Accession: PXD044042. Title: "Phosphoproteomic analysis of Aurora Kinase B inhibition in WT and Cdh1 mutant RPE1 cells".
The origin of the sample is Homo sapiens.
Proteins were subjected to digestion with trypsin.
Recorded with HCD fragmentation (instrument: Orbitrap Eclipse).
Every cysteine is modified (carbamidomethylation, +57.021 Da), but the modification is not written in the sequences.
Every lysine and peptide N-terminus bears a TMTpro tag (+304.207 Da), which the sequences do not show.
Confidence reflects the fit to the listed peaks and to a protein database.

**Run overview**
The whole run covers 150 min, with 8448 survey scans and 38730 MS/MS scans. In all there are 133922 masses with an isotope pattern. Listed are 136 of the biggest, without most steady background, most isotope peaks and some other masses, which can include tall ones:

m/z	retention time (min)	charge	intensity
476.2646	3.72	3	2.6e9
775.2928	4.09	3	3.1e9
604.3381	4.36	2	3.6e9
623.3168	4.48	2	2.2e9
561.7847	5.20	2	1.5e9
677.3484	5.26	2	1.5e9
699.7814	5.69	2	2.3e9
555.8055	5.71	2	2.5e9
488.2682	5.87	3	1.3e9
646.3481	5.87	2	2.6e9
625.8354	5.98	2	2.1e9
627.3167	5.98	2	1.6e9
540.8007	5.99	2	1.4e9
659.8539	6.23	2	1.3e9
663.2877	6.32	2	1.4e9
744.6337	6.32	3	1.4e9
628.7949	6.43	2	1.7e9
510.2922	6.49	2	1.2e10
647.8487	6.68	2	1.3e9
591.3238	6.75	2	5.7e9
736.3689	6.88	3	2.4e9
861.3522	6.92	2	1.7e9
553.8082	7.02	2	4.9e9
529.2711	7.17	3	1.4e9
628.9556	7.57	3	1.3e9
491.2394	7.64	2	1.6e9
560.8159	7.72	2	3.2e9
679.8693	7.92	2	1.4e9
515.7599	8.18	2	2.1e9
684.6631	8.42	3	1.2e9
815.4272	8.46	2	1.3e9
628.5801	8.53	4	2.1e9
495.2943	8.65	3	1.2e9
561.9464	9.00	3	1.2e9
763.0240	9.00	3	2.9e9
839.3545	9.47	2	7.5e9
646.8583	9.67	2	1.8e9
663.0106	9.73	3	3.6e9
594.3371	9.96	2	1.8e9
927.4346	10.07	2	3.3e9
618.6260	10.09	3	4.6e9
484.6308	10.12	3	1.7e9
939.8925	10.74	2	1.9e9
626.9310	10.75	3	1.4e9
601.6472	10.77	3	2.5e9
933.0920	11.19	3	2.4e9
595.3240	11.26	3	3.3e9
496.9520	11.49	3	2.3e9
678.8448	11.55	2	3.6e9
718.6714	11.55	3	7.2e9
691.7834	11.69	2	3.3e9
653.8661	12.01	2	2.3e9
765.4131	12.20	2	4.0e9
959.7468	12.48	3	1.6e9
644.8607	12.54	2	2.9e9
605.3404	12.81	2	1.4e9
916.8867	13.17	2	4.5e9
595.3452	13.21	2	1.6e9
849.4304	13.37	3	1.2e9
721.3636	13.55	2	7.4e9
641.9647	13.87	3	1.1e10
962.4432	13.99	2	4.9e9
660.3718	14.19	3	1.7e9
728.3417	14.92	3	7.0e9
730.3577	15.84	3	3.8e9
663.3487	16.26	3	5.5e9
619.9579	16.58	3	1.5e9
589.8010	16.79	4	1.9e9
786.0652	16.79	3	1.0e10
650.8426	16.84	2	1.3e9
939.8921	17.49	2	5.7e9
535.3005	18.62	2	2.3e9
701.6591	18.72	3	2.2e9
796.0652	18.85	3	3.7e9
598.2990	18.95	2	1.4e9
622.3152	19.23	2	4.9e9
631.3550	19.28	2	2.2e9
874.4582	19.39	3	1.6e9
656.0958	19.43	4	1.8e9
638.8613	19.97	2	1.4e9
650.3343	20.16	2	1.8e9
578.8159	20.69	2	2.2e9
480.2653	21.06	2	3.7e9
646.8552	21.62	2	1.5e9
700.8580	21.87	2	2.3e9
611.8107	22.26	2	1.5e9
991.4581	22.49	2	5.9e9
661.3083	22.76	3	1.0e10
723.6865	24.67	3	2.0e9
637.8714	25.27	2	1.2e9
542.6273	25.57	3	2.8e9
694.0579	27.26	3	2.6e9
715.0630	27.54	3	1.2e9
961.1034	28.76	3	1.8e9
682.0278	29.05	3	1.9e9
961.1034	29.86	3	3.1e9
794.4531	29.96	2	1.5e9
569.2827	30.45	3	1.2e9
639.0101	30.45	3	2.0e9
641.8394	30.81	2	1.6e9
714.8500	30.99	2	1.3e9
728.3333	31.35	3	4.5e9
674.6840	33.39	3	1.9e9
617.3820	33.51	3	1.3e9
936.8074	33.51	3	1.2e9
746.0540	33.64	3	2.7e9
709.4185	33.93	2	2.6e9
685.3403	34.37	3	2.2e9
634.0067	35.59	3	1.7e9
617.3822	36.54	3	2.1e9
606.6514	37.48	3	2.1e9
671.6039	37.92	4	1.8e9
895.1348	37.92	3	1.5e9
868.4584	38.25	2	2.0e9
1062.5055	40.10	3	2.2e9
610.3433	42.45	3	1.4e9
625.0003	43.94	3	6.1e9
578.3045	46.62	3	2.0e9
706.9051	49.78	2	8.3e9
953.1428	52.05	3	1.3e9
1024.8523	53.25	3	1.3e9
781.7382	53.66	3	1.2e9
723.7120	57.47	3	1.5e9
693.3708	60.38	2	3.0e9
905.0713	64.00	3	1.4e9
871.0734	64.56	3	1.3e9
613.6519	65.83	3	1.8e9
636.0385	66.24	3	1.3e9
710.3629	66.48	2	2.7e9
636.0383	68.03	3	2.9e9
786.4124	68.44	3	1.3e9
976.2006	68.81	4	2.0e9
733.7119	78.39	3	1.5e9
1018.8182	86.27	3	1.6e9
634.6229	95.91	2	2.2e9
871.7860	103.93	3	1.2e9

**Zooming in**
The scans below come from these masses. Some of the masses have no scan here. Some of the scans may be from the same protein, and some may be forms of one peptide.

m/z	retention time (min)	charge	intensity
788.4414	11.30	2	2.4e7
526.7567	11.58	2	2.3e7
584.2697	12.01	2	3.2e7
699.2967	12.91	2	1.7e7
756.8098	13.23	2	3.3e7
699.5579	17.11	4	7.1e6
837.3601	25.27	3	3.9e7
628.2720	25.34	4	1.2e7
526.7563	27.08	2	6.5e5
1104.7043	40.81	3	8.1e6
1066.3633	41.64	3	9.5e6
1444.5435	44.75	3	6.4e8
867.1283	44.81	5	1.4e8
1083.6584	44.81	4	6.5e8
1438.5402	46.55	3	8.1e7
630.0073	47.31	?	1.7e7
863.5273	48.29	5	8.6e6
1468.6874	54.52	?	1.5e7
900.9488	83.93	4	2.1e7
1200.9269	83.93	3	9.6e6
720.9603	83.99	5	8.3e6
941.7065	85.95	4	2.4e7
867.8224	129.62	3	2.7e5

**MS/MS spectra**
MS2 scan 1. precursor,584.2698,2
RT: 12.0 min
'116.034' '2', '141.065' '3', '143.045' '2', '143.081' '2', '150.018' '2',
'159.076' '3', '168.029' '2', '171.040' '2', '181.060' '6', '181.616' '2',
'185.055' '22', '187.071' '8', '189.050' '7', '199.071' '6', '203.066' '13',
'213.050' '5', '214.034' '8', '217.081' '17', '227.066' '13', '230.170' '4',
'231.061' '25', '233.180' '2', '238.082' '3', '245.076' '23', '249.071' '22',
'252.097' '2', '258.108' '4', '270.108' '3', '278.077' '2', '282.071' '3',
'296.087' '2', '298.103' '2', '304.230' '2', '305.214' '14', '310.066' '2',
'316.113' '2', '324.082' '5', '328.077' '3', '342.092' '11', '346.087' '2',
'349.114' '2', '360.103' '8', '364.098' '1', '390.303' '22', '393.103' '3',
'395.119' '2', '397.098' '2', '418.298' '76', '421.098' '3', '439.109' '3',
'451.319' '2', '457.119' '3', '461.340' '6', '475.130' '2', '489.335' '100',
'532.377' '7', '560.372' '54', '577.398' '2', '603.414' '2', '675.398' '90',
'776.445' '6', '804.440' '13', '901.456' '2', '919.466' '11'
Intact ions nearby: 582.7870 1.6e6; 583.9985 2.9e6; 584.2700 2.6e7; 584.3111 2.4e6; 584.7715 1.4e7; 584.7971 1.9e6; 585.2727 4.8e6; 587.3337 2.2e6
Fragment assignments: 116.034 (y1-H2O), 143.081 (int(AA)), 159.076 (int(AD-CO)), 187.071 (int(AD)), 217.081 (int(DE-CO)), 227.066 (int(DE-H2O)), 231.061 (y2-H2O), 245.076 (int(DE)), 249.071 (y2), 258.108 (int(AAD)), 298.103 (int(ADE-H2O)), 305.214 (whole tag), 316.113 (int(ADE)), 342.092 (int(DED-H2O)), 346.087 (y3-H2O), 360.103 (int(DED)), 364.098 (y3), 390.303 (a1), 418.298 (b1), 461.340 (a2), 475.130 (y4-H2O), 489.335 (b2), 532.377 (a3), 560.372 (b3), 675.398 (b4), 776.445 (a5), 804.440 (b5), 901.456 (b6-H2O), 919.466 (b6)
Candidate: LAADEDDD (confidence 0.99)

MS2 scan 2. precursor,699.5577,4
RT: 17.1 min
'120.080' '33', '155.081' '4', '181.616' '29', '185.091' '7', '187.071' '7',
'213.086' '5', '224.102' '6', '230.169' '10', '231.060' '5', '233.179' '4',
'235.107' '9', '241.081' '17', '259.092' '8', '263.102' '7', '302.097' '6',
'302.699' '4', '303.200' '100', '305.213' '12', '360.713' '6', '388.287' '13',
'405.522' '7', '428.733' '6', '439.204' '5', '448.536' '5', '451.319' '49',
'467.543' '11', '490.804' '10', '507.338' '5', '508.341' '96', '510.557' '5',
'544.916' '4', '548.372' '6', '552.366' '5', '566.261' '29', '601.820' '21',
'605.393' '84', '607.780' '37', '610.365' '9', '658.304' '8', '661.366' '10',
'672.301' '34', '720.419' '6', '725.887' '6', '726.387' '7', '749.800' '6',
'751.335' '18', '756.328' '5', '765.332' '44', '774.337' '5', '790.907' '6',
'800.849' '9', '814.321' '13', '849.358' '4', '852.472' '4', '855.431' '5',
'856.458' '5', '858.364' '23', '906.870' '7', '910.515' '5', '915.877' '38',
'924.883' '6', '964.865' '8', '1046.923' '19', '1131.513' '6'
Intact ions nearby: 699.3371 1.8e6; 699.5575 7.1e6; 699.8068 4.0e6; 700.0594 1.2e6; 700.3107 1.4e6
Fragment assignments: 120.080 (imm(F)), 155.081 (int(PG)), 185.091 (int(DP-CO)), 187.071 (int(EG)), 213.086 (int(DP)), 231.060 (int(DD)), 235.107 (int(DF-CO)), 263.102 (int(DF)), 302.097 (int(ADD)), 303.200 (y3++), 305.213 (whole tag), 360.713 (y4++), 428.733 (b4++), 451.319 (y1), 508.341 (y2), 566.261 (b6++), 605.393 (y3), 607.780 (b7-H3PO4++), 672.301 (b8-H3PO4++), 720.419 (y4), 749.800 (b9++), 765.332 (b10-H3PO4++), 800.849 (b11-H3PO4++), 814.321 (b10++), 856.458 (b4), 858.364 (b12-H3PO4++), 915.877 (b13-H3PO4++), 964.865 (b13++), 1046.923 (b15-H3PO4++), 1131.513 (b6)
Candidate: EREHCDT[Phospho]EGEADDFDPGK (confidence 0.99)

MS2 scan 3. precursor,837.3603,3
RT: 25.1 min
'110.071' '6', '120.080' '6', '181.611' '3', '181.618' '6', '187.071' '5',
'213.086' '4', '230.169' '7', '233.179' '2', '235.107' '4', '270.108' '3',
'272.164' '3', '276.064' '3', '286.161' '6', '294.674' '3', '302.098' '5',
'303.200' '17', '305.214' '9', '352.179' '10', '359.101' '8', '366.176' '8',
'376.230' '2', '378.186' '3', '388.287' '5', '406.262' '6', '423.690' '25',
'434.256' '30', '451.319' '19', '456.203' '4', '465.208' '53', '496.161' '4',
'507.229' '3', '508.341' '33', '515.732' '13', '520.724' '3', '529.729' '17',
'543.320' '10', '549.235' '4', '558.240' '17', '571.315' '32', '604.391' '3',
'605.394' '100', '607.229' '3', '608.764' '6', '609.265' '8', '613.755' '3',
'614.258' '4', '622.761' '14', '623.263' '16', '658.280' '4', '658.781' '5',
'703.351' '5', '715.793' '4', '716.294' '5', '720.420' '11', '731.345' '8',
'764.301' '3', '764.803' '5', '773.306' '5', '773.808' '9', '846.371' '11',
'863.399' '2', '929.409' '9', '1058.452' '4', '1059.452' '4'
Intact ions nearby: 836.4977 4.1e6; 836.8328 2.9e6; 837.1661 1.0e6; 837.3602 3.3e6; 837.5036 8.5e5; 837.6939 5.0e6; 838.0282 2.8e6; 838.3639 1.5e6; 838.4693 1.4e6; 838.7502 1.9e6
Compared with scan 2, the neutral mass is about 285.14 Da lighter. The peaks in common include scan 2's y1, y2, y3, y3++ and y4. Moved by the same mass, divided by the ion's charge: scan 2's b4 to 571.315 (b2 here), b4++ to 286.161 (b2++ here), b6 to 846.371 (b4 here), b6++ to 423.690 (b4++ here), b9++ to 607.229 (b7++ here).
Fragment assignments: 110.071 (imm(H)), 120.080 (imm(F)), 187.071 (int(EG)), 213.086 (int(DP)), 270.108 (int(DPG)), 276.064 (int(CD)), 286.161 (b2++), 302.098 (int(ADD)), 303.200 (y3++), 305.214 (whole tag), 366.176 (b3++), 406.262 (a1), 423.690 (b4++), 434.256 (b1), 451.319 (y1), 465.208 (b5-H3PO4++), 508.341 (y2), 529.729 (b6-H3PO4++), 543.320 (a2), 558.240 (b7-H3PO4++), 571.315 (b2), 605.394 (y3), 607.229 (b7++), 622.761 (b8-H3PO4++), 623.263 (b8-H3PO4++ 13C), 658.280 (b9-H3PO4++), 658.781 (b9-H3PO4++ 13C), 703.351 (a3), 715.793 (b10-H3PO4++), 716.294 (b10-H3PO4++ 13C), 720.420 (y4), 731.345 (b3), 773.306 (b11-H3PO4++), 773.808 (b11-H3PO4++ 13C), 846.371 (b4), 929.409 (b5-H3PO4), 1058.452 (b6-H3PO4), 1059.452 (b6-H3PO4 13C)
Candidate: EHCDT[Phospho]EGEADDFDPGK (confidence 0.99)

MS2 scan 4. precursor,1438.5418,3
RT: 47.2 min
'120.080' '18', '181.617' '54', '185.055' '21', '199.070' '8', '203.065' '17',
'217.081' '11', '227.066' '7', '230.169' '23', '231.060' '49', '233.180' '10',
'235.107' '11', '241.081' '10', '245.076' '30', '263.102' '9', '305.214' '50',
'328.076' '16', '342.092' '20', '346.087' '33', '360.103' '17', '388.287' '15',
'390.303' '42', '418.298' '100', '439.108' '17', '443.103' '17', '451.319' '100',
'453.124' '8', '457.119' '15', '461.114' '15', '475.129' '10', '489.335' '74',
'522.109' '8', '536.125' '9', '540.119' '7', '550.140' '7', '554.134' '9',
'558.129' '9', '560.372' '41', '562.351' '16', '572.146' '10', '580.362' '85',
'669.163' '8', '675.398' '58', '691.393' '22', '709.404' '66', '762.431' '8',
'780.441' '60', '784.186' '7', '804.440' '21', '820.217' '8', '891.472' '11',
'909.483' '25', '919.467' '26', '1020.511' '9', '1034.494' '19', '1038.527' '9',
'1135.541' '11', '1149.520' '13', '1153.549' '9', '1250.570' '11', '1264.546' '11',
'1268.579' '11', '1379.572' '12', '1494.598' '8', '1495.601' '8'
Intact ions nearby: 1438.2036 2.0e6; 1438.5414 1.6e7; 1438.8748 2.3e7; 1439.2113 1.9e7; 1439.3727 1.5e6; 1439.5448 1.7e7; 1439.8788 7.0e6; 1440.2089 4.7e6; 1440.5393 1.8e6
Fragment assignments: no ion series assigned
Candidate: unidentified

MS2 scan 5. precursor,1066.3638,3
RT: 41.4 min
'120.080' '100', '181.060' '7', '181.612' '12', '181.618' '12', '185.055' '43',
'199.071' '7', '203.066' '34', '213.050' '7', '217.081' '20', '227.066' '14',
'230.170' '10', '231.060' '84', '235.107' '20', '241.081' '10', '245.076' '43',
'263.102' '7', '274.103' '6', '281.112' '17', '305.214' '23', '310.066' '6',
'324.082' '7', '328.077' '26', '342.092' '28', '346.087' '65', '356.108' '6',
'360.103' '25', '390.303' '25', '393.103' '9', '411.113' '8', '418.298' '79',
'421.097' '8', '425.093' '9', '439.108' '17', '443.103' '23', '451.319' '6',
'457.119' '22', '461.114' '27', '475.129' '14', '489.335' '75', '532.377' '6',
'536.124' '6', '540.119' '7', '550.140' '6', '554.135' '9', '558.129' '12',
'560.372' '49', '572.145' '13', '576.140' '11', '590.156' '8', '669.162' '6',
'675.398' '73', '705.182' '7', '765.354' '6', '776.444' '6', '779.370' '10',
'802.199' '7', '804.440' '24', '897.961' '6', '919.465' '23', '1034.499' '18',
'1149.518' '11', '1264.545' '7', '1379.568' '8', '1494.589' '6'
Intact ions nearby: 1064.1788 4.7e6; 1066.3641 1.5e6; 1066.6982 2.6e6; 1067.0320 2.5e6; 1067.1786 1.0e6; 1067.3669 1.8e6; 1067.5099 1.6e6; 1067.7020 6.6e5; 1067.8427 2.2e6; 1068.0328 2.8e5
Compared with scan 1, this peptide measures about 2029.54 Da heavier. The peaks in common include scan 1's b1, b2, b3, b4, b5 and b6.
Fragment assignments: 120.080 (imm(F)), 203.066 (int(DD-CO)), 217.081 (int(DE-CO)), 227.066 (int(DE-H2O)), 231.060 (int(DD)), 245.076 (int(DE)), 263.102 (y2-H2O), 281.112 (y2), 305.214 (whole tag), 342.092 (int(DED-H2O)), 346.087 (int(DDD)), 360.103 (int(DED)), 390.303 (a1), 418.298 (b1), 461.114 (int(DDDD)), 475.129 (int(DEDD)), 489.335 (b2), 532.377 (a3), 560.372 (b3), 675.398 (b4), 776.444 (a5), 804.440 (b5), 919.465 (b6), 1034.499 (b7), 1149.518 (b8), 1264.545 (b9), 1379.568 (b10), 1494.589 (b11)
Candidate: LAADEDDDDDDEEDDDEDDDDDDFD (confidence 0.99)

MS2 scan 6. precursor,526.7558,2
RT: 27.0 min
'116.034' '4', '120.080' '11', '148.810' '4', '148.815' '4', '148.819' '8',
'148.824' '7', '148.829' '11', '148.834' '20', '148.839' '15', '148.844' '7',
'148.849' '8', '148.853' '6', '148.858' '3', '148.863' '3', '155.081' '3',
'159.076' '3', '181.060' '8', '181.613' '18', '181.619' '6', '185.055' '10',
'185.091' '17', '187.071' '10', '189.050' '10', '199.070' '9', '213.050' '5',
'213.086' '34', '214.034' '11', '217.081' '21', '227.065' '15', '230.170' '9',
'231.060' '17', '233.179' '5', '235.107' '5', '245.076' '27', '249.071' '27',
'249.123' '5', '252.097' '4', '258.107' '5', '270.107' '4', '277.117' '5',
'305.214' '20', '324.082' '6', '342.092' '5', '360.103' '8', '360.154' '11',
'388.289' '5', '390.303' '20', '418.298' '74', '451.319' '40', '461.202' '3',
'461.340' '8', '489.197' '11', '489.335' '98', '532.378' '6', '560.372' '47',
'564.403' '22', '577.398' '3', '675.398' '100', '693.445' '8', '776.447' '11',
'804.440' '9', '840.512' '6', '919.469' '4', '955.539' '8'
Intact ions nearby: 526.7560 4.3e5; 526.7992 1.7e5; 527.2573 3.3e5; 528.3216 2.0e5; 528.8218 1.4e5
Relative to scan 1, this peptide measures about 115.03 Da lighter. Shared peaks include scan 1's b1, b2, b3, b4, b5, b6 and y2.
Fragment assignments: 116.034 (y1-H2O), 159.076 (int(AD-CO)), 187.071 (int(AD)), 217.081 (int(DE-CO)), 227.065 (int(DE-H2O)), 231.060 (y2-H2O), 245.076 (int(DE)), 249.071 (y2), 258.107 (int(AAD)), 305.214 (whole tag), 360.103 (y3-H2O), 390.303 (a1), 418.298 (b1), 461.340 (a2), 489.335 (b2), 532.378 (a3), 560.372 (b3), 675.398 (b4), 776.447 (a5), 804.440 (b5), 919.469 (b6)
Candidate: LAADEDD (confidence 0.98)

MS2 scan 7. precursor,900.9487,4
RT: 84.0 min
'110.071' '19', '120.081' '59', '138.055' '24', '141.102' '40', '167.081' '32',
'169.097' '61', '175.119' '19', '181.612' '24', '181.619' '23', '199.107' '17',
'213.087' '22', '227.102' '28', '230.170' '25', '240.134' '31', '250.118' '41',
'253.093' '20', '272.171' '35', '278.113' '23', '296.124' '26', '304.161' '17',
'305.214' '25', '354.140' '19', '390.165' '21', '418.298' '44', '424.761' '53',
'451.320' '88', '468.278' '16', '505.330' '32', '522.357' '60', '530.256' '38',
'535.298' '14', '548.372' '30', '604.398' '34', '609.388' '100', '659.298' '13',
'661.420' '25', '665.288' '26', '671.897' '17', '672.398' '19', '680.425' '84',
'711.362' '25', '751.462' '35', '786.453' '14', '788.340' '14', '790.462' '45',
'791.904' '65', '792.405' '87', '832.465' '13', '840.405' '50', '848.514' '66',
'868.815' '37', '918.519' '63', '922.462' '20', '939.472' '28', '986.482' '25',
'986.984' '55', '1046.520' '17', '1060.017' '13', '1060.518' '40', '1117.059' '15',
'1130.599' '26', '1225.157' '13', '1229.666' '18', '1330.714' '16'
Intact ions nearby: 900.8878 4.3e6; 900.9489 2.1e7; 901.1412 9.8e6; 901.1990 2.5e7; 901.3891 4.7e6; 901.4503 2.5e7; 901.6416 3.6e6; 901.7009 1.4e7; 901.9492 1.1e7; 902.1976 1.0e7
Fragment assignments: 110.071 (imm(H)), 120.081 (imm(F)), 141.102 (int(PA-CO)), 169.097 (int(PA)), 199.107 (int(PE-CO)), 213.087 (int(PD)), 227.102 (int(PE)), 240.134 (int(PAA)), 253.093 (int(HD)), 305.214 (whole tag), 354.140 (int(THD)), 390.165 (int(PYE)), 418.298 (b1), 424.761 (y6++), 451.320 (y1), 505.330 (b2), 522.357 (y2), 604.398 (b3), 609.388 (y3), 661.420 (b4), 665.288 (int(PDVTHD)), 680.425 (y4), 751.462 (y5), 790.462 (b5), 791.904 (b12++), 792.405 (b12++ 13C), 848.514 (y6), 918.519 (b6), 986.482 (b15++), 986.984 (b15++ 13C), 1060.017 (b16++), 1130.599 (b8), 1229.666 (b9), 1330.714 (b10)
Candidate: LSVGEQPDVTHDPYEFLQS[Phospho]PEPAASAK (confidence 0.99)

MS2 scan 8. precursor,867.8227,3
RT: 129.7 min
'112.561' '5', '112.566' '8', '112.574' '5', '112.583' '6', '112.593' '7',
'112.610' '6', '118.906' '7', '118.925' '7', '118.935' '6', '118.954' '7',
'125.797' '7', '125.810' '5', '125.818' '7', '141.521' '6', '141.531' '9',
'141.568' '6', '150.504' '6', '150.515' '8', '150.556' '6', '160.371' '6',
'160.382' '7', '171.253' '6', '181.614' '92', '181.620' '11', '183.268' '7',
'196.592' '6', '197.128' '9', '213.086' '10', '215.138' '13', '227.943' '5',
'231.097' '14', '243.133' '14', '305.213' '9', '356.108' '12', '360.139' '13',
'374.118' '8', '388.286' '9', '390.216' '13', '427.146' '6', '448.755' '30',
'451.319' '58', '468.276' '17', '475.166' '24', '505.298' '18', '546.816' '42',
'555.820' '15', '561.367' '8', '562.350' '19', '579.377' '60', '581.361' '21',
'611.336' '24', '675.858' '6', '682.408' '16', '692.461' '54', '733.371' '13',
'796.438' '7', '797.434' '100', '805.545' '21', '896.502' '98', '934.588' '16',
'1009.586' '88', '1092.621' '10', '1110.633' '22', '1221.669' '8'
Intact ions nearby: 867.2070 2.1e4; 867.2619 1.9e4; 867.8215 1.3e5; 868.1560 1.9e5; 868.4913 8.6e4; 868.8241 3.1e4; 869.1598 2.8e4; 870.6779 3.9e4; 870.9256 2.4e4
Fragment assignments: 197.128 (int(IT-H2O)), 213.086 (int(TE-H2O)), 215.138 (int(IT)), 231.097 (int(TE)), 243.133 (int(LE)), 305.213 (whole tag), 356.108 (int(EED-H2O)), 360.139 (int(TEE)), 374.118 (int(EED)), 451.319 (y1), 468.276 (b1), 475.166 (int(TEED)), 561.367 (y2-H2O), 562.350 (y2-NH3), 579.377 (y2), 581.361 (b2), 682.408 (b3), 692.461 (y3), 797.434 (b4), 805.545 (y4), 896.502 (b5), 934.588 (y5), 1009.586 (b6), 1092.621 (b7-H2O), 1110.633 (b7), 1221.669 (b8-H2O)
Candidate: YITDVLTEEDALEILQK (confidence 0.99)

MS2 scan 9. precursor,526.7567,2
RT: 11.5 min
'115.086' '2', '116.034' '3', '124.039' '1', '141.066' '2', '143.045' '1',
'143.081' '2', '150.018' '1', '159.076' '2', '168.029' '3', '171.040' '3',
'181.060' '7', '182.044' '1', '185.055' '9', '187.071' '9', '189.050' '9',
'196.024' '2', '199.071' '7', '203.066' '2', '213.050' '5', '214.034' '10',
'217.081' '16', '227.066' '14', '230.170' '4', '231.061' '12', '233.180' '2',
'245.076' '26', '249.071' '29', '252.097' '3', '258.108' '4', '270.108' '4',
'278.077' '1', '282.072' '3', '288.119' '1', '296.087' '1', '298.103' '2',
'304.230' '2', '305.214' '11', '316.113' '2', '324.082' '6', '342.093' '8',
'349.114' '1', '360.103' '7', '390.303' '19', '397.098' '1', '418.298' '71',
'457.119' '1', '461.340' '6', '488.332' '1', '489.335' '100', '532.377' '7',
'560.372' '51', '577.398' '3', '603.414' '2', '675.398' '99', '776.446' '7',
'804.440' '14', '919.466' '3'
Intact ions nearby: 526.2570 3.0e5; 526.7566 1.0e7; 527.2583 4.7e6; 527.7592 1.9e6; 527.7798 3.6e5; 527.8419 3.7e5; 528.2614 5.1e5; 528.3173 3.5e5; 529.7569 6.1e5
Same precursor as scan 6, but 15 min earlier. The peaks in common include scan 6's b1, b2, b3, b4, b5, b6 and y2.
Fragment assignments: 115.086 (int(AA-CO)), 116.034 (y1-H2O), 143.081 (int(AA)), 159.076 (int(AD-CO)), 187.071 (int(AD)), 217.081 (int(DE-CO)), 227.066 (int(DE-H2O)), 231.061 (y2-H2O), 245.076 (int(DE)), 249.071 (y2), 258.108 (int(AAD)), 298.103 (int(ADE-H2O)), 305.214 (whole tag), 316.113 (int(ADE)), 360.103 (y3-H2O), 390.303 (a1), 418.298 (b1), 461.340 (a2), 489.335 (b2), 532.377 (a3), 560.372 (b3), 675.398 (b4), 776.446 (a5), 804.440 (b5), 919.466 (b6)
Candidate: LAADEDD (confidence 0.98)

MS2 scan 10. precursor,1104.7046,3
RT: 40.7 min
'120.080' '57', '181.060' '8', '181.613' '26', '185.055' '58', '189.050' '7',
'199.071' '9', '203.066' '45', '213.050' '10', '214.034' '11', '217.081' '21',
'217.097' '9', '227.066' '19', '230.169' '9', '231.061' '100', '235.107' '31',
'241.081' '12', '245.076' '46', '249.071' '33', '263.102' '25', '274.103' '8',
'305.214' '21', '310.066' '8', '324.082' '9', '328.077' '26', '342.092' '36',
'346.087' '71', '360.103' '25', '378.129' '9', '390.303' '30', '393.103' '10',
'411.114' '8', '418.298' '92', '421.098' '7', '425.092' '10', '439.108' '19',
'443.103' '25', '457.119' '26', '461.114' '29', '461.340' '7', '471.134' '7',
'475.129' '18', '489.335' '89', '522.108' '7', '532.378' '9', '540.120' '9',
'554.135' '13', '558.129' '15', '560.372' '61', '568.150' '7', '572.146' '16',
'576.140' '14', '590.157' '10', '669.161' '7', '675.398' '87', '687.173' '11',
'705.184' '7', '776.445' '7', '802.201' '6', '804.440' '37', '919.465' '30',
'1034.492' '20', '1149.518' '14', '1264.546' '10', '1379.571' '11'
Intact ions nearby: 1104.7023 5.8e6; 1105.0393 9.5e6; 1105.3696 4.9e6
Compared with scan 5, this peptide measures about 115.02 Da heavier. Recurring here: that scan's b3, b4, b5, b6, b7, b8, b9 and b10.
Fragment assignments: 120.080 (imm(F)), 217.081 (int(DE-CO)), 227.066 (int(DE-H2O)), 231.061 (y2-H2O), 235.107 (int(DF-CO)), 245.076 (int(DE)), 249.071 (y2), 263.102 (int(DF)), 305.214 (whole tag), 342.092 (int(DED-H2O)), 346.087 (int(DDD)), 360.103 (int(DED)), 378.129 (y3-H2O), 390.303 (a1), 418.298 (b1), 461.114 (int(DDDD)), 461.340 (a2), 475.129 (int(DEDD)), 489.335 (b2), 532.378 (a3), 560.372 (b3), 675.398 (b4), 776.445 (a5), 804.440 (b5), 919.465 (b6), 1034.492 (b7), 1149.518 (b8), 1264.546 (b9), 1379.571 (b10)
Candidate: LAADEDDDDDDEEDDDEDDDDDDFDD (confidence 0.90)

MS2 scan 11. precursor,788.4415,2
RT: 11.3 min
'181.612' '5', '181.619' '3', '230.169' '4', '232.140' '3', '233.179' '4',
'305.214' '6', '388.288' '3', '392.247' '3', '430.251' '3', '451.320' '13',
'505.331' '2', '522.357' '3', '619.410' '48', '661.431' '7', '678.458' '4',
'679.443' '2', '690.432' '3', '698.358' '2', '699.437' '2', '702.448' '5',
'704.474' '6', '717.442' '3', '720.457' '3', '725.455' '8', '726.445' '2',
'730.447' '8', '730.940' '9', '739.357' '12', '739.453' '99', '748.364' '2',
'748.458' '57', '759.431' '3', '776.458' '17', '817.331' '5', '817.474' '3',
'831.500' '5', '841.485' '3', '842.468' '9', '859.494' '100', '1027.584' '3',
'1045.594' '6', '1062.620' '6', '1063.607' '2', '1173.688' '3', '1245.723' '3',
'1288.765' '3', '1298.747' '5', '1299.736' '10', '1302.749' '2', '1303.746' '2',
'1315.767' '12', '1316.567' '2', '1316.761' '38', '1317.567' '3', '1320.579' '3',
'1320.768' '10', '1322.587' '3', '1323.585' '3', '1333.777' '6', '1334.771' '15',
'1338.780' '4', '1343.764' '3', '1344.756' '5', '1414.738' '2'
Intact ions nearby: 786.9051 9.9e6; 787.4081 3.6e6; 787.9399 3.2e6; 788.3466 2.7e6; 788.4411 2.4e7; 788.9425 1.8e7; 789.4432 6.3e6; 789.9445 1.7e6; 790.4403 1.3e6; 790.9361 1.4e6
Fragment assignments: 305.214 (whole tag), 392.247 (b1), 430.251 (b5-H3PO4++), 451.320 (y1), 505.331 (b2), 522.357 (y2), 619.410 (y3), 661.431 (b3), 702.448 (y4-H3PO4), 739.453 (precursor-H3PO4++), 759.431 (b4-NH3), 776.458 (b4), 817.474 (y5-H3PO4), 859.494 (b5-H3PO4), 1027.584 (b7-H3PO4)
Candidate: SIRDT[Phospho]PAK (confidence 0.99)

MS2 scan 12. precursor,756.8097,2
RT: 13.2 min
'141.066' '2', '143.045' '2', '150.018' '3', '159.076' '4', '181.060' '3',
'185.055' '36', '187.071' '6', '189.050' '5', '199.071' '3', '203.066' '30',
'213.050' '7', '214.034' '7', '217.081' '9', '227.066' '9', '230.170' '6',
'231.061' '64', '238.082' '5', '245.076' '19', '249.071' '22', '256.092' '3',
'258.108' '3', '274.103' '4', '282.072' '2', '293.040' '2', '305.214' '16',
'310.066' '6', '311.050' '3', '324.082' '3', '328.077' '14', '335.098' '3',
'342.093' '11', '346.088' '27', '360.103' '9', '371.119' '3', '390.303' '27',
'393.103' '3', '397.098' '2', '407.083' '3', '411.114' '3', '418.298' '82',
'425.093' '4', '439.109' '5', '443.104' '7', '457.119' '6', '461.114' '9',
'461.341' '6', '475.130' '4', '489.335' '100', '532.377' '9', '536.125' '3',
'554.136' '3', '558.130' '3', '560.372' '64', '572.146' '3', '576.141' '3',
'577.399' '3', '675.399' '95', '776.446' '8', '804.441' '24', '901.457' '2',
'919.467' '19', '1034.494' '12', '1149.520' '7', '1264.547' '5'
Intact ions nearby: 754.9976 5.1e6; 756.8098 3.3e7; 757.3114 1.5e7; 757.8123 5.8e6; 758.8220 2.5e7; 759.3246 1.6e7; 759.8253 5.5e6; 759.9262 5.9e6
Against scan 1, this peptide measures about 345.08 Da heavier. Recurring here: that scan's b1, b2, b3, b4, b5, b6 and y2.
Fragment assignments: 159.076 (int(AD-CO)), 187.071 (int(AD)), 217.081 (int(DE-CO)), 227.066 (int(DE-H2O)), 231.061 (y2-H2O), 245.076 (int(DE)), 249.071 (y2), 258.108 (int(AAD)), 305.214 (whole tag), 342.093 (int(DED-H2O)), 346.088 (y3-H2O), 360.103 (int(DED)), 390.303 (a1), 418.298 (b1), 461.114 (y4-H2O), 461.341 (a2), 475.130 (int(DEDD)), 489.335 (b2), 532.377 (a3), 560.372 (b3), 576.141 (y5-H2O), 675.399 (b4), 776.446 (a5), 804.441 (b5), 901.457 (b6-H2O), 919.467 (b6), 1034.494 (b7), 1149.520 (b8), 1264.547 (b9)
Candidate: LAADEDDDDDD (confidence 0.99)

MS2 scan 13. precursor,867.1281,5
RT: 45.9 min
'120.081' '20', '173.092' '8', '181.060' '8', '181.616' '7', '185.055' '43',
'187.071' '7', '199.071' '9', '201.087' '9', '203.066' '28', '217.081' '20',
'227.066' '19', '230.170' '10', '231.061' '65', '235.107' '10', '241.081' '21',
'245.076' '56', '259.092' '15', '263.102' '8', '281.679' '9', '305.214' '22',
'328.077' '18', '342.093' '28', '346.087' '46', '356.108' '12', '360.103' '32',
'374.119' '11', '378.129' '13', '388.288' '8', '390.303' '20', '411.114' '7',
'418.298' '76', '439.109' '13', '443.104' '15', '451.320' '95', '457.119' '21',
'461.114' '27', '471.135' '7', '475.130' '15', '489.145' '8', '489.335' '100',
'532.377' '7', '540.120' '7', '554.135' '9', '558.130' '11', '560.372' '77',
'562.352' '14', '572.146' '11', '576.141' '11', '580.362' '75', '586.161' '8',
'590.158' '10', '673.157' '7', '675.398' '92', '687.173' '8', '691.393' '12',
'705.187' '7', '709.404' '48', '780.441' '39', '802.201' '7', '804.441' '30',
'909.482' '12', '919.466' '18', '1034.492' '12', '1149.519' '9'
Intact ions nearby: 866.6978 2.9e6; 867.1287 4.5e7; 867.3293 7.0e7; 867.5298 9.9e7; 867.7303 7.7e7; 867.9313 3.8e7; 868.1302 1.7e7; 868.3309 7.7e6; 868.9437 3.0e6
Compared with scan 10, the neutral mass is about 1019.51 Da heavier. Recurring here: scan 10's b1, b2, b3, b4, b5, b6, b7 and b8.
Fragment assignments: 120.081 (imm(F)), 173.092 (int(EA-CO)), 187.071 (int(AD)), 201.087 (int(EA)), 203.066 (int(DD-CO)), 217.081 (int(DE-CO)), 227.066 (int(DE-H2O)), 231.061 (int(DD)), 235.107 (int(DF-CO)), 241.081 (int(EE-H2O)), 245.076 (int(DE)), 259.092 (int(EE)), 263.102 (int(DF)), 281.679 (y2-H2O++), 305.214 (whole tag), 342.093 (int(DED-H2O)), 346.087 (int(DDD)), 356.108 (int(DEE-H2O)), 360.103 (int(DED)), 374.119 (int(DEE)), 378.129 (int(DDF)), 390.303 (a1), 418.298 (b1), 451.320 (y1), 461.114 (int(DDDD)), 475.130 (int(DEDD)), 489.145 (int(DDEE)), 489.335 (b2), 532.377 (a3), 560.372 (b3), 562.352 (y2-H2O), 580.362 (y2), 675.398 (b4), 691.393 (y3-H2O), 709.404 (y3), 780.441 (y4), 804.441 (b5), 909.482 (y5), 919.466 (b6), 1034.492 (b7), 1149.519 (b8)
Candidate: LAADEDDDDDDEEDDDEDDDDDDFDDEEAEEK (confidence 0.90)

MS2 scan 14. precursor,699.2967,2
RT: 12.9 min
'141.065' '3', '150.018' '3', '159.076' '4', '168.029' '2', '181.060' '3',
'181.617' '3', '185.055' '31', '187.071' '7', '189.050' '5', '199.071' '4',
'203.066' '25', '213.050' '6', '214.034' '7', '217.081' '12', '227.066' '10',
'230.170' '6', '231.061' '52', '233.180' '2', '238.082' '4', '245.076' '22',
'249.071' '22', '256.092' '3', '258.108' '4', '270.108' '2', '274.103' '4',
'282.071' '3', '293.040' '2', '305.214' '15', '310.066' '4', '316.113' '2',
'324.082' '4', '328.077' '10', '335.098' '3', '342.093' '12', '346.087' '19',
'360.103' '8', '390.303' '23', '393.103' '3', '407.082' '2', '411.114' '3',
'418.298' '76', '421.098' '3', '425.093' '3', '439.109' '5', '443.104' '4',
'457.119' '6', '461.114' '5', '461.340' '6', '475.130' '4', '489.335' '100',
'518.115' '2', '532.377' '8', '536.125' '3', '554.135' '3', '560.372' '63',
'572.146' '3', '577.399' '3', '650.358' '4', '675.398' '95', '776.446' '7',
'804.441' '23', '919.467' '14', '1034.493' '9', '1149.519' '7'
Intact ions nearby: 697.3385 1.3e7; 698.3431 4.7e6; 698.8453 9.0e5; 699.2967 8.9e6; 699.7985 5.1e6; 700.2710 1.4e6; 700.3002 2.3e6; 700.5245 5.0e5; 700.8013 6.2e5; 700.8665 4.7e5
Against scan 12, the neutral mass is about 115.03 Da lighter. The peaks in common include scan 12's b2, b3, b4, b5, b6, b7, b8 and y2.
Fragment assignments: 159.076 (int(AD-CO)), 187.071 (int(AD)), 217.081 (int(DE-CO)), 227.066 (int(DE-H2O)), 231.061 (y2-H2O), 245.076 (int(DE)), 249.071 (y2), 258.108 (int(AAD)), 305.214 (whole tag), 316.113 (int(ADE)), 342.093 (int(DED-H2O)), 346.087 (y3-H2O), 360.103 (int(DED)), 390.303 (a1), 418.298 (b1), 461.114 (y4-H2O), 461.340 (a2), 475.130 (int(DEDD)), 489.335 (b2), 532.377 (a3), 560.372 (b3), 675.398 (b4), 776.446 (a5), 804.441 (b5), 919.467 (b6), 1034.493 (b7), 1149.519 (b8)
Candidate: LAADEDDDDD (confidence 0.99)

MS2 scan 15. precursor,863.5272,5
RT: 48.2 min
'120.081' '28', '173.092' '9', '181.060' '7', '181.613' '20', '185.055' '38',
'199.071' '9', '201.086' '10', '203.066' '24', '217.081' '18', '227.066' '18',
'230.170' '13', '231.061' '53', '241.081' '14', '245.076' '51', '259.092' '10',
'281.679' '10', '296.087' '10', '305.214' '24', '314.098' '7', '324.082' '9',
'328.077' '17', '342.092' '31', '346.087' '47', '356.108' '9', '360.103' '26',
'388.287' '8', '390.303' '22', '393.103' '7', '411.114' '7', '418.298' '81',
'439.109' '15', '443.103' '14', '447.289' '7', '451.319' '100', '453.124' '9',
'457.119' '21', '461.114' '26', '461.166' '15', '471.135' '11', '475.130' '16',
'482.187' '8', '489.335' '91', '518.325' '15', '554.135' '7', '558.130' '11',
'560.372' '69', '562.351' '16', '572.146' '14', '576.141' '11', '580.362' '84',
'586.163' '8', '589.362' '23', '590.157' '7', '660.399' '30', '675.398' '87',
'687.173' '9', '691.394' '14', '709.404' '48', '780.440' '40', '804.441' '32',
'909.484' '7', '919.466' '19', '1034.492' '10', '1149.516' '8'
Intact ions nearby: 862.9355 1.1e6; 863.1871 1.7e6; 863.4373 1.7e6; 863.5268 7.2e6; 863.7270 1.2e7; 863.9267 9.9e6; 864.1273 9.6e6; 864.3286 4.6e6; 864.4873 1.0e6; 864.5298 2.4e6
Fragment assignments: no ion series assigned
Candidate: no peptide assigned

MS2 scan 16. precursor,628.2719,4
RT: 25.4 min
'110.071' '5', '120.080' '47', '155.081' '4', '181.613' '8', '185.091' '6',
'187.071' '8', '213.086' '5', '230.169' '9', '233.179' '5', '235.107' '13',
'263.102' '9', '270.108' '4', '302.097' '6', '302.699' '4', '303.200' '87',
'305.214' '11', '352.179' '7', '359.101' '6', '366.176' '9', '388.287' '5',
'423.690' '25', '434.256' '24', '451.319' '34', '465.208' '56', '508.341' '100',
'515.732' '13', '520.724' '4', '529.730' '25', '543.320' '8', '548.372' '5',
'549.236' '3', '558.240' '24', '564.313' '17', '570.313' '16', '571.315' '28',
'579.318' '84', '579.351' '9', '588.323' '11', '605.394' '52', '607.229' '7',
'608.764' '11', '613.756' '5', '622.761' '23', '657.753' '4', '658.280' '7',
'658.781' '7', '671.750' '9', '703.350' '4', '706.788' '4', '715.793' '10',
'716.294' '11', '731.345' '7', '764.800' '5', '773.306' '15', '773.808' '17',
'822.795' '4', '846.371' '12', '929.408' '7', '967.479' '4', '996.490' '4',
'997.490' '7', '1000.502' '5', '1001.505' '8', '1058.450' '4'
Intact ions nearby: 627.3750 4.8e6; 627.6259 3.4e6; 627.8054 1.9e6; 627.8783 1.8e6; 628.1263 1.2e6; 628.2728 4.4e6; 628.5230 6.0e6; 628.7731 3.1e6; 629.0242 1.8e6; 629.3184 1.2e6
Same neutral mass as scan 3, in a different charge state and at about the same time. The peaks in common include scan 3's b3++, b4, b4++, b7++, y1, y2, y3 and y3++.
Fragment assignments: 110.071 (imm(H)), 120.080 (imm(F)), 155.081 (int(PG)), 185.091 (int(DP-CO)), 187.071 (int(EG)), 213.086 (int(DP)), 235.107 (int(DF-CO)), 263.102 (int(DF)), 270.108 (int(DPG)), 302.097 (int(ADD)), 303.200 (y3++), 305.214 (whole tag), 366.176 (b3++), 423.690 (b4++), 434.256 (b1), 451.319 (y1), 465.208 (b5-H3PO4++), 508.341 (y2), 529.730 (b6-H3PO4++), 543.320 (a2), 558.240 (b7-H3PO4++), 571.315 (b2), 605.394 (y3), 607.229 (b7++), 622.761 (b8-H3PO4++), 658.280 (b9-H3PO4++), 658.781 (b9-H3PO4++ 13C), 671.750 (b8++), 703.350 (a3), 715.793 (b10-H3PO4++), 716.294 (b10-H3PO4++ 13C), 731.345 (b3), 773.306 (b11-H3PO4++), 773.808 (b11-H3PO4++ 13C), 846.371 (b4), 929.408 (b5-H3PO4), 1058.450 (b6-H3PO4)
Candidate: EHCDT[Phospho]EGEADDFDPGK (confidence 0.99)

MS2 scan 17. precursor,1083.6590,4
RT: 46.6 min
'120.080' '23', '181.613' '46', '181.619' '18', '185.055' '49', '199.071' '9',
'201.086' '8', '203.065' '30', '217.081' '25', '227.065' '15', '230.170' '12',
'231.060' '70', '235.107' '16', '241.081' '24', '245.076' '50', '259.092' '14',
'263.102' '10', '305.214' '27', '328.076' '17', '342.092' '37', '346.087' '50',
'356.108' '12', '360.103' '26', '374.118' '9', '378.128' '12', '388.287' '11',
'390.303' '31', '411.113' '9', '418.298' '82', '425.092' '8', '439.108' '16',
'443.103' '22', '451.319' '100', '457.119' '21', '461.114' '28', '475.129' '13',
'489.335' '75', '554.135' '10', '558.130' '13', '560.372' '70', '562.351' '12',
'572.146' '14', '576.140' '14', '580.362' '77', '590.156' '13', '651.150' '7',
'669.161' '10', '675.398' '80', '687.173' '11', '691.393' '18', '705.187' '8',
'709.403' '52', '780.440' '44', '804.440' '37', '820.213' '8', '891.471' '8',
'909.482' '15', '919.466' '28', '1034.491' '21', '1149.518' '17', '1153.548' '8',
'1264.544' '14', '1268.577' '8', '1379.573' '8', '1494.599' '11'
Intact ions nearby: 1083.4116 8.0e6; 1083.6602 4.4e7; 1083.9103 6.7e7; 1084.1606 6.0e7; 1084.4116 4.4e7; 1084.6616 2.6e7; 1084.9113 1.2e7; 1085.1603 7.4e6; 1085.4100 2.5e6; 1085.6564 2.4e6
The same neutral mass as scan 13, at another charge. Shared peaks include that scan's b6, b7, b8, y1, y2, y3, y4 and y5.
Fragment assignments: 120.080 (imm(F)), 201.086 (int(EA)), 203.065 (int(DD-CO)), 217.081 (int(DE-CO)), 227.065 (int(DE-H2O)), 231.060 (int(DD)), 235.107 (int(DF-CO)), 241.081 (int(EE-H2O)), 245.076 (int(DE)), 259.092 (int(EE)), 263.102 (int(DF)), 305.214 (whole tag), 342.092 (int(DED-H2O)), 346.087 (int(DDD)), 356.108 (int(DEE-H2O)), 360.103 (int(DED)), 374.118 (int(DEE)), 378.128 (int(DDF)), 390.303 (a1), 418.298 (b1), 451.319 (y1), 461.114 (int(DDDD)), 475.129 (int(DEDD)), 489.335 (b2), 560.372 (b3), 562.351 (y2-H2O), 580.362 (y2), 675.398 (b4), 691.393 (y3-H2O), 709.403 (y3), 780.440 (y4), 804.440 (b5), 891.471 (y5-H2O), 909.482 (y5), 919.466 (b6), 1034.491 (b7), 1149.518 (b8), 1153.548 (y7), 1264.544 (b9), 1268.577 (y8), 1379.573 (b10), 1494.599 (b11)
Candidate: LAADEDDDDDDEEDDDEDDDDDDFDDEEAEEK (confidence 0.99)

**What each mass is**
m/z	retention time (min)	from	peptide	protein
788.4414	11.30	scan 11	SIRDT[Phospho]PAK	NPM1
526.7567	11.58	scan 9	LAADEDD	NPM1 (or a close relative)
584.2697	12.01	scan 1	LAADEDDD	NPM1 (or a close relative)
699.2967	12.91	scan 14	LAADEDDDDD	NPM1
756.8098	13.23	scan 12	LAADEDDDDDD	NPM1
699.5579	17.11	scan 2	EREHCDT[Phospho]EGEADDFDPGK	BRD9
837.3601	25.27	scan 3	EHCDT[Phospho]EGEADDFDPGK	BRD9
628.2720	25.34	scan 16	EHCDT[Phospho]EGEADDFDPGK	BRD9
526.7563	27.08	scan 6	LAADEDD	NPM1 (or a close relative)
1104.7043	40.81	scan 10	LAADEDDDDDDEEDDDEDDDDDDFDD	NPM1
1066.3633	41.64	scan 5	LAADEDDDDDDEEDDDEDDDDDDFD	NPM1
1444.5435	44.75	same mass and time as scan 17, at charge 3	LAADEDDDDDDEEDDDEDDDDDDFDDEEAEEK	NPM1
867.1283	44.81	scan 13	LAADEDDDDDDEEDDDEDDDDDDFDDEEAEEK	NPM1
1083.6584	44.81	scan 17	LAADEDDDDDDEEDDDEDDDDDDFDDEEAEEK	NPM1
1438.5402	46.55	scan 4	unknown	-
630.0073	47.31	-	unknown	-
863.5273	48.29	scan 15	unknown	-
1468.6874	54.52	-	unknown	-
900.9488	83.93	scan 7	LSVGEQPDVTHDPYEFLQS[Phospho]PEPAASAK	BRD9
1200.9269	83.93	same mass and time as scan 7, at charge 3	LSVGEQPDVTHDPYEFLQS[Phospho]PEPAASAK	BRD9
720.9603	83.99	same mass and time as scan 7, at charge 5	LSVGEQPDVTHDPYEFLQS[Phospho]PEPAASAK	BRD9
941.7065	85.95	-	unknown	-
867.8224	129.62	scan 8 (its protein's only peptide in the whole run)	YITDVLTEEDALEILQK	ENOSF1 (rests on one peptide)

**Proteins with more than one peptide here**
- Scans 1, 5, 6, 9, 10, 11, 12, 13, 14 and 17: 8 peptides of Nucleophosmin (NPM1, P06748). These scans cover residues 158-189 and 195-202 of its 294 residues. 2 of the peptides could also come from a close relative.
- Scans 2, 3, 7 and 16: 3 peptides of Bromodomain-containing protein 9 (BRD9, Q9H8M2). These scans cover residues 97-114 and 570-596 of its 597 residues.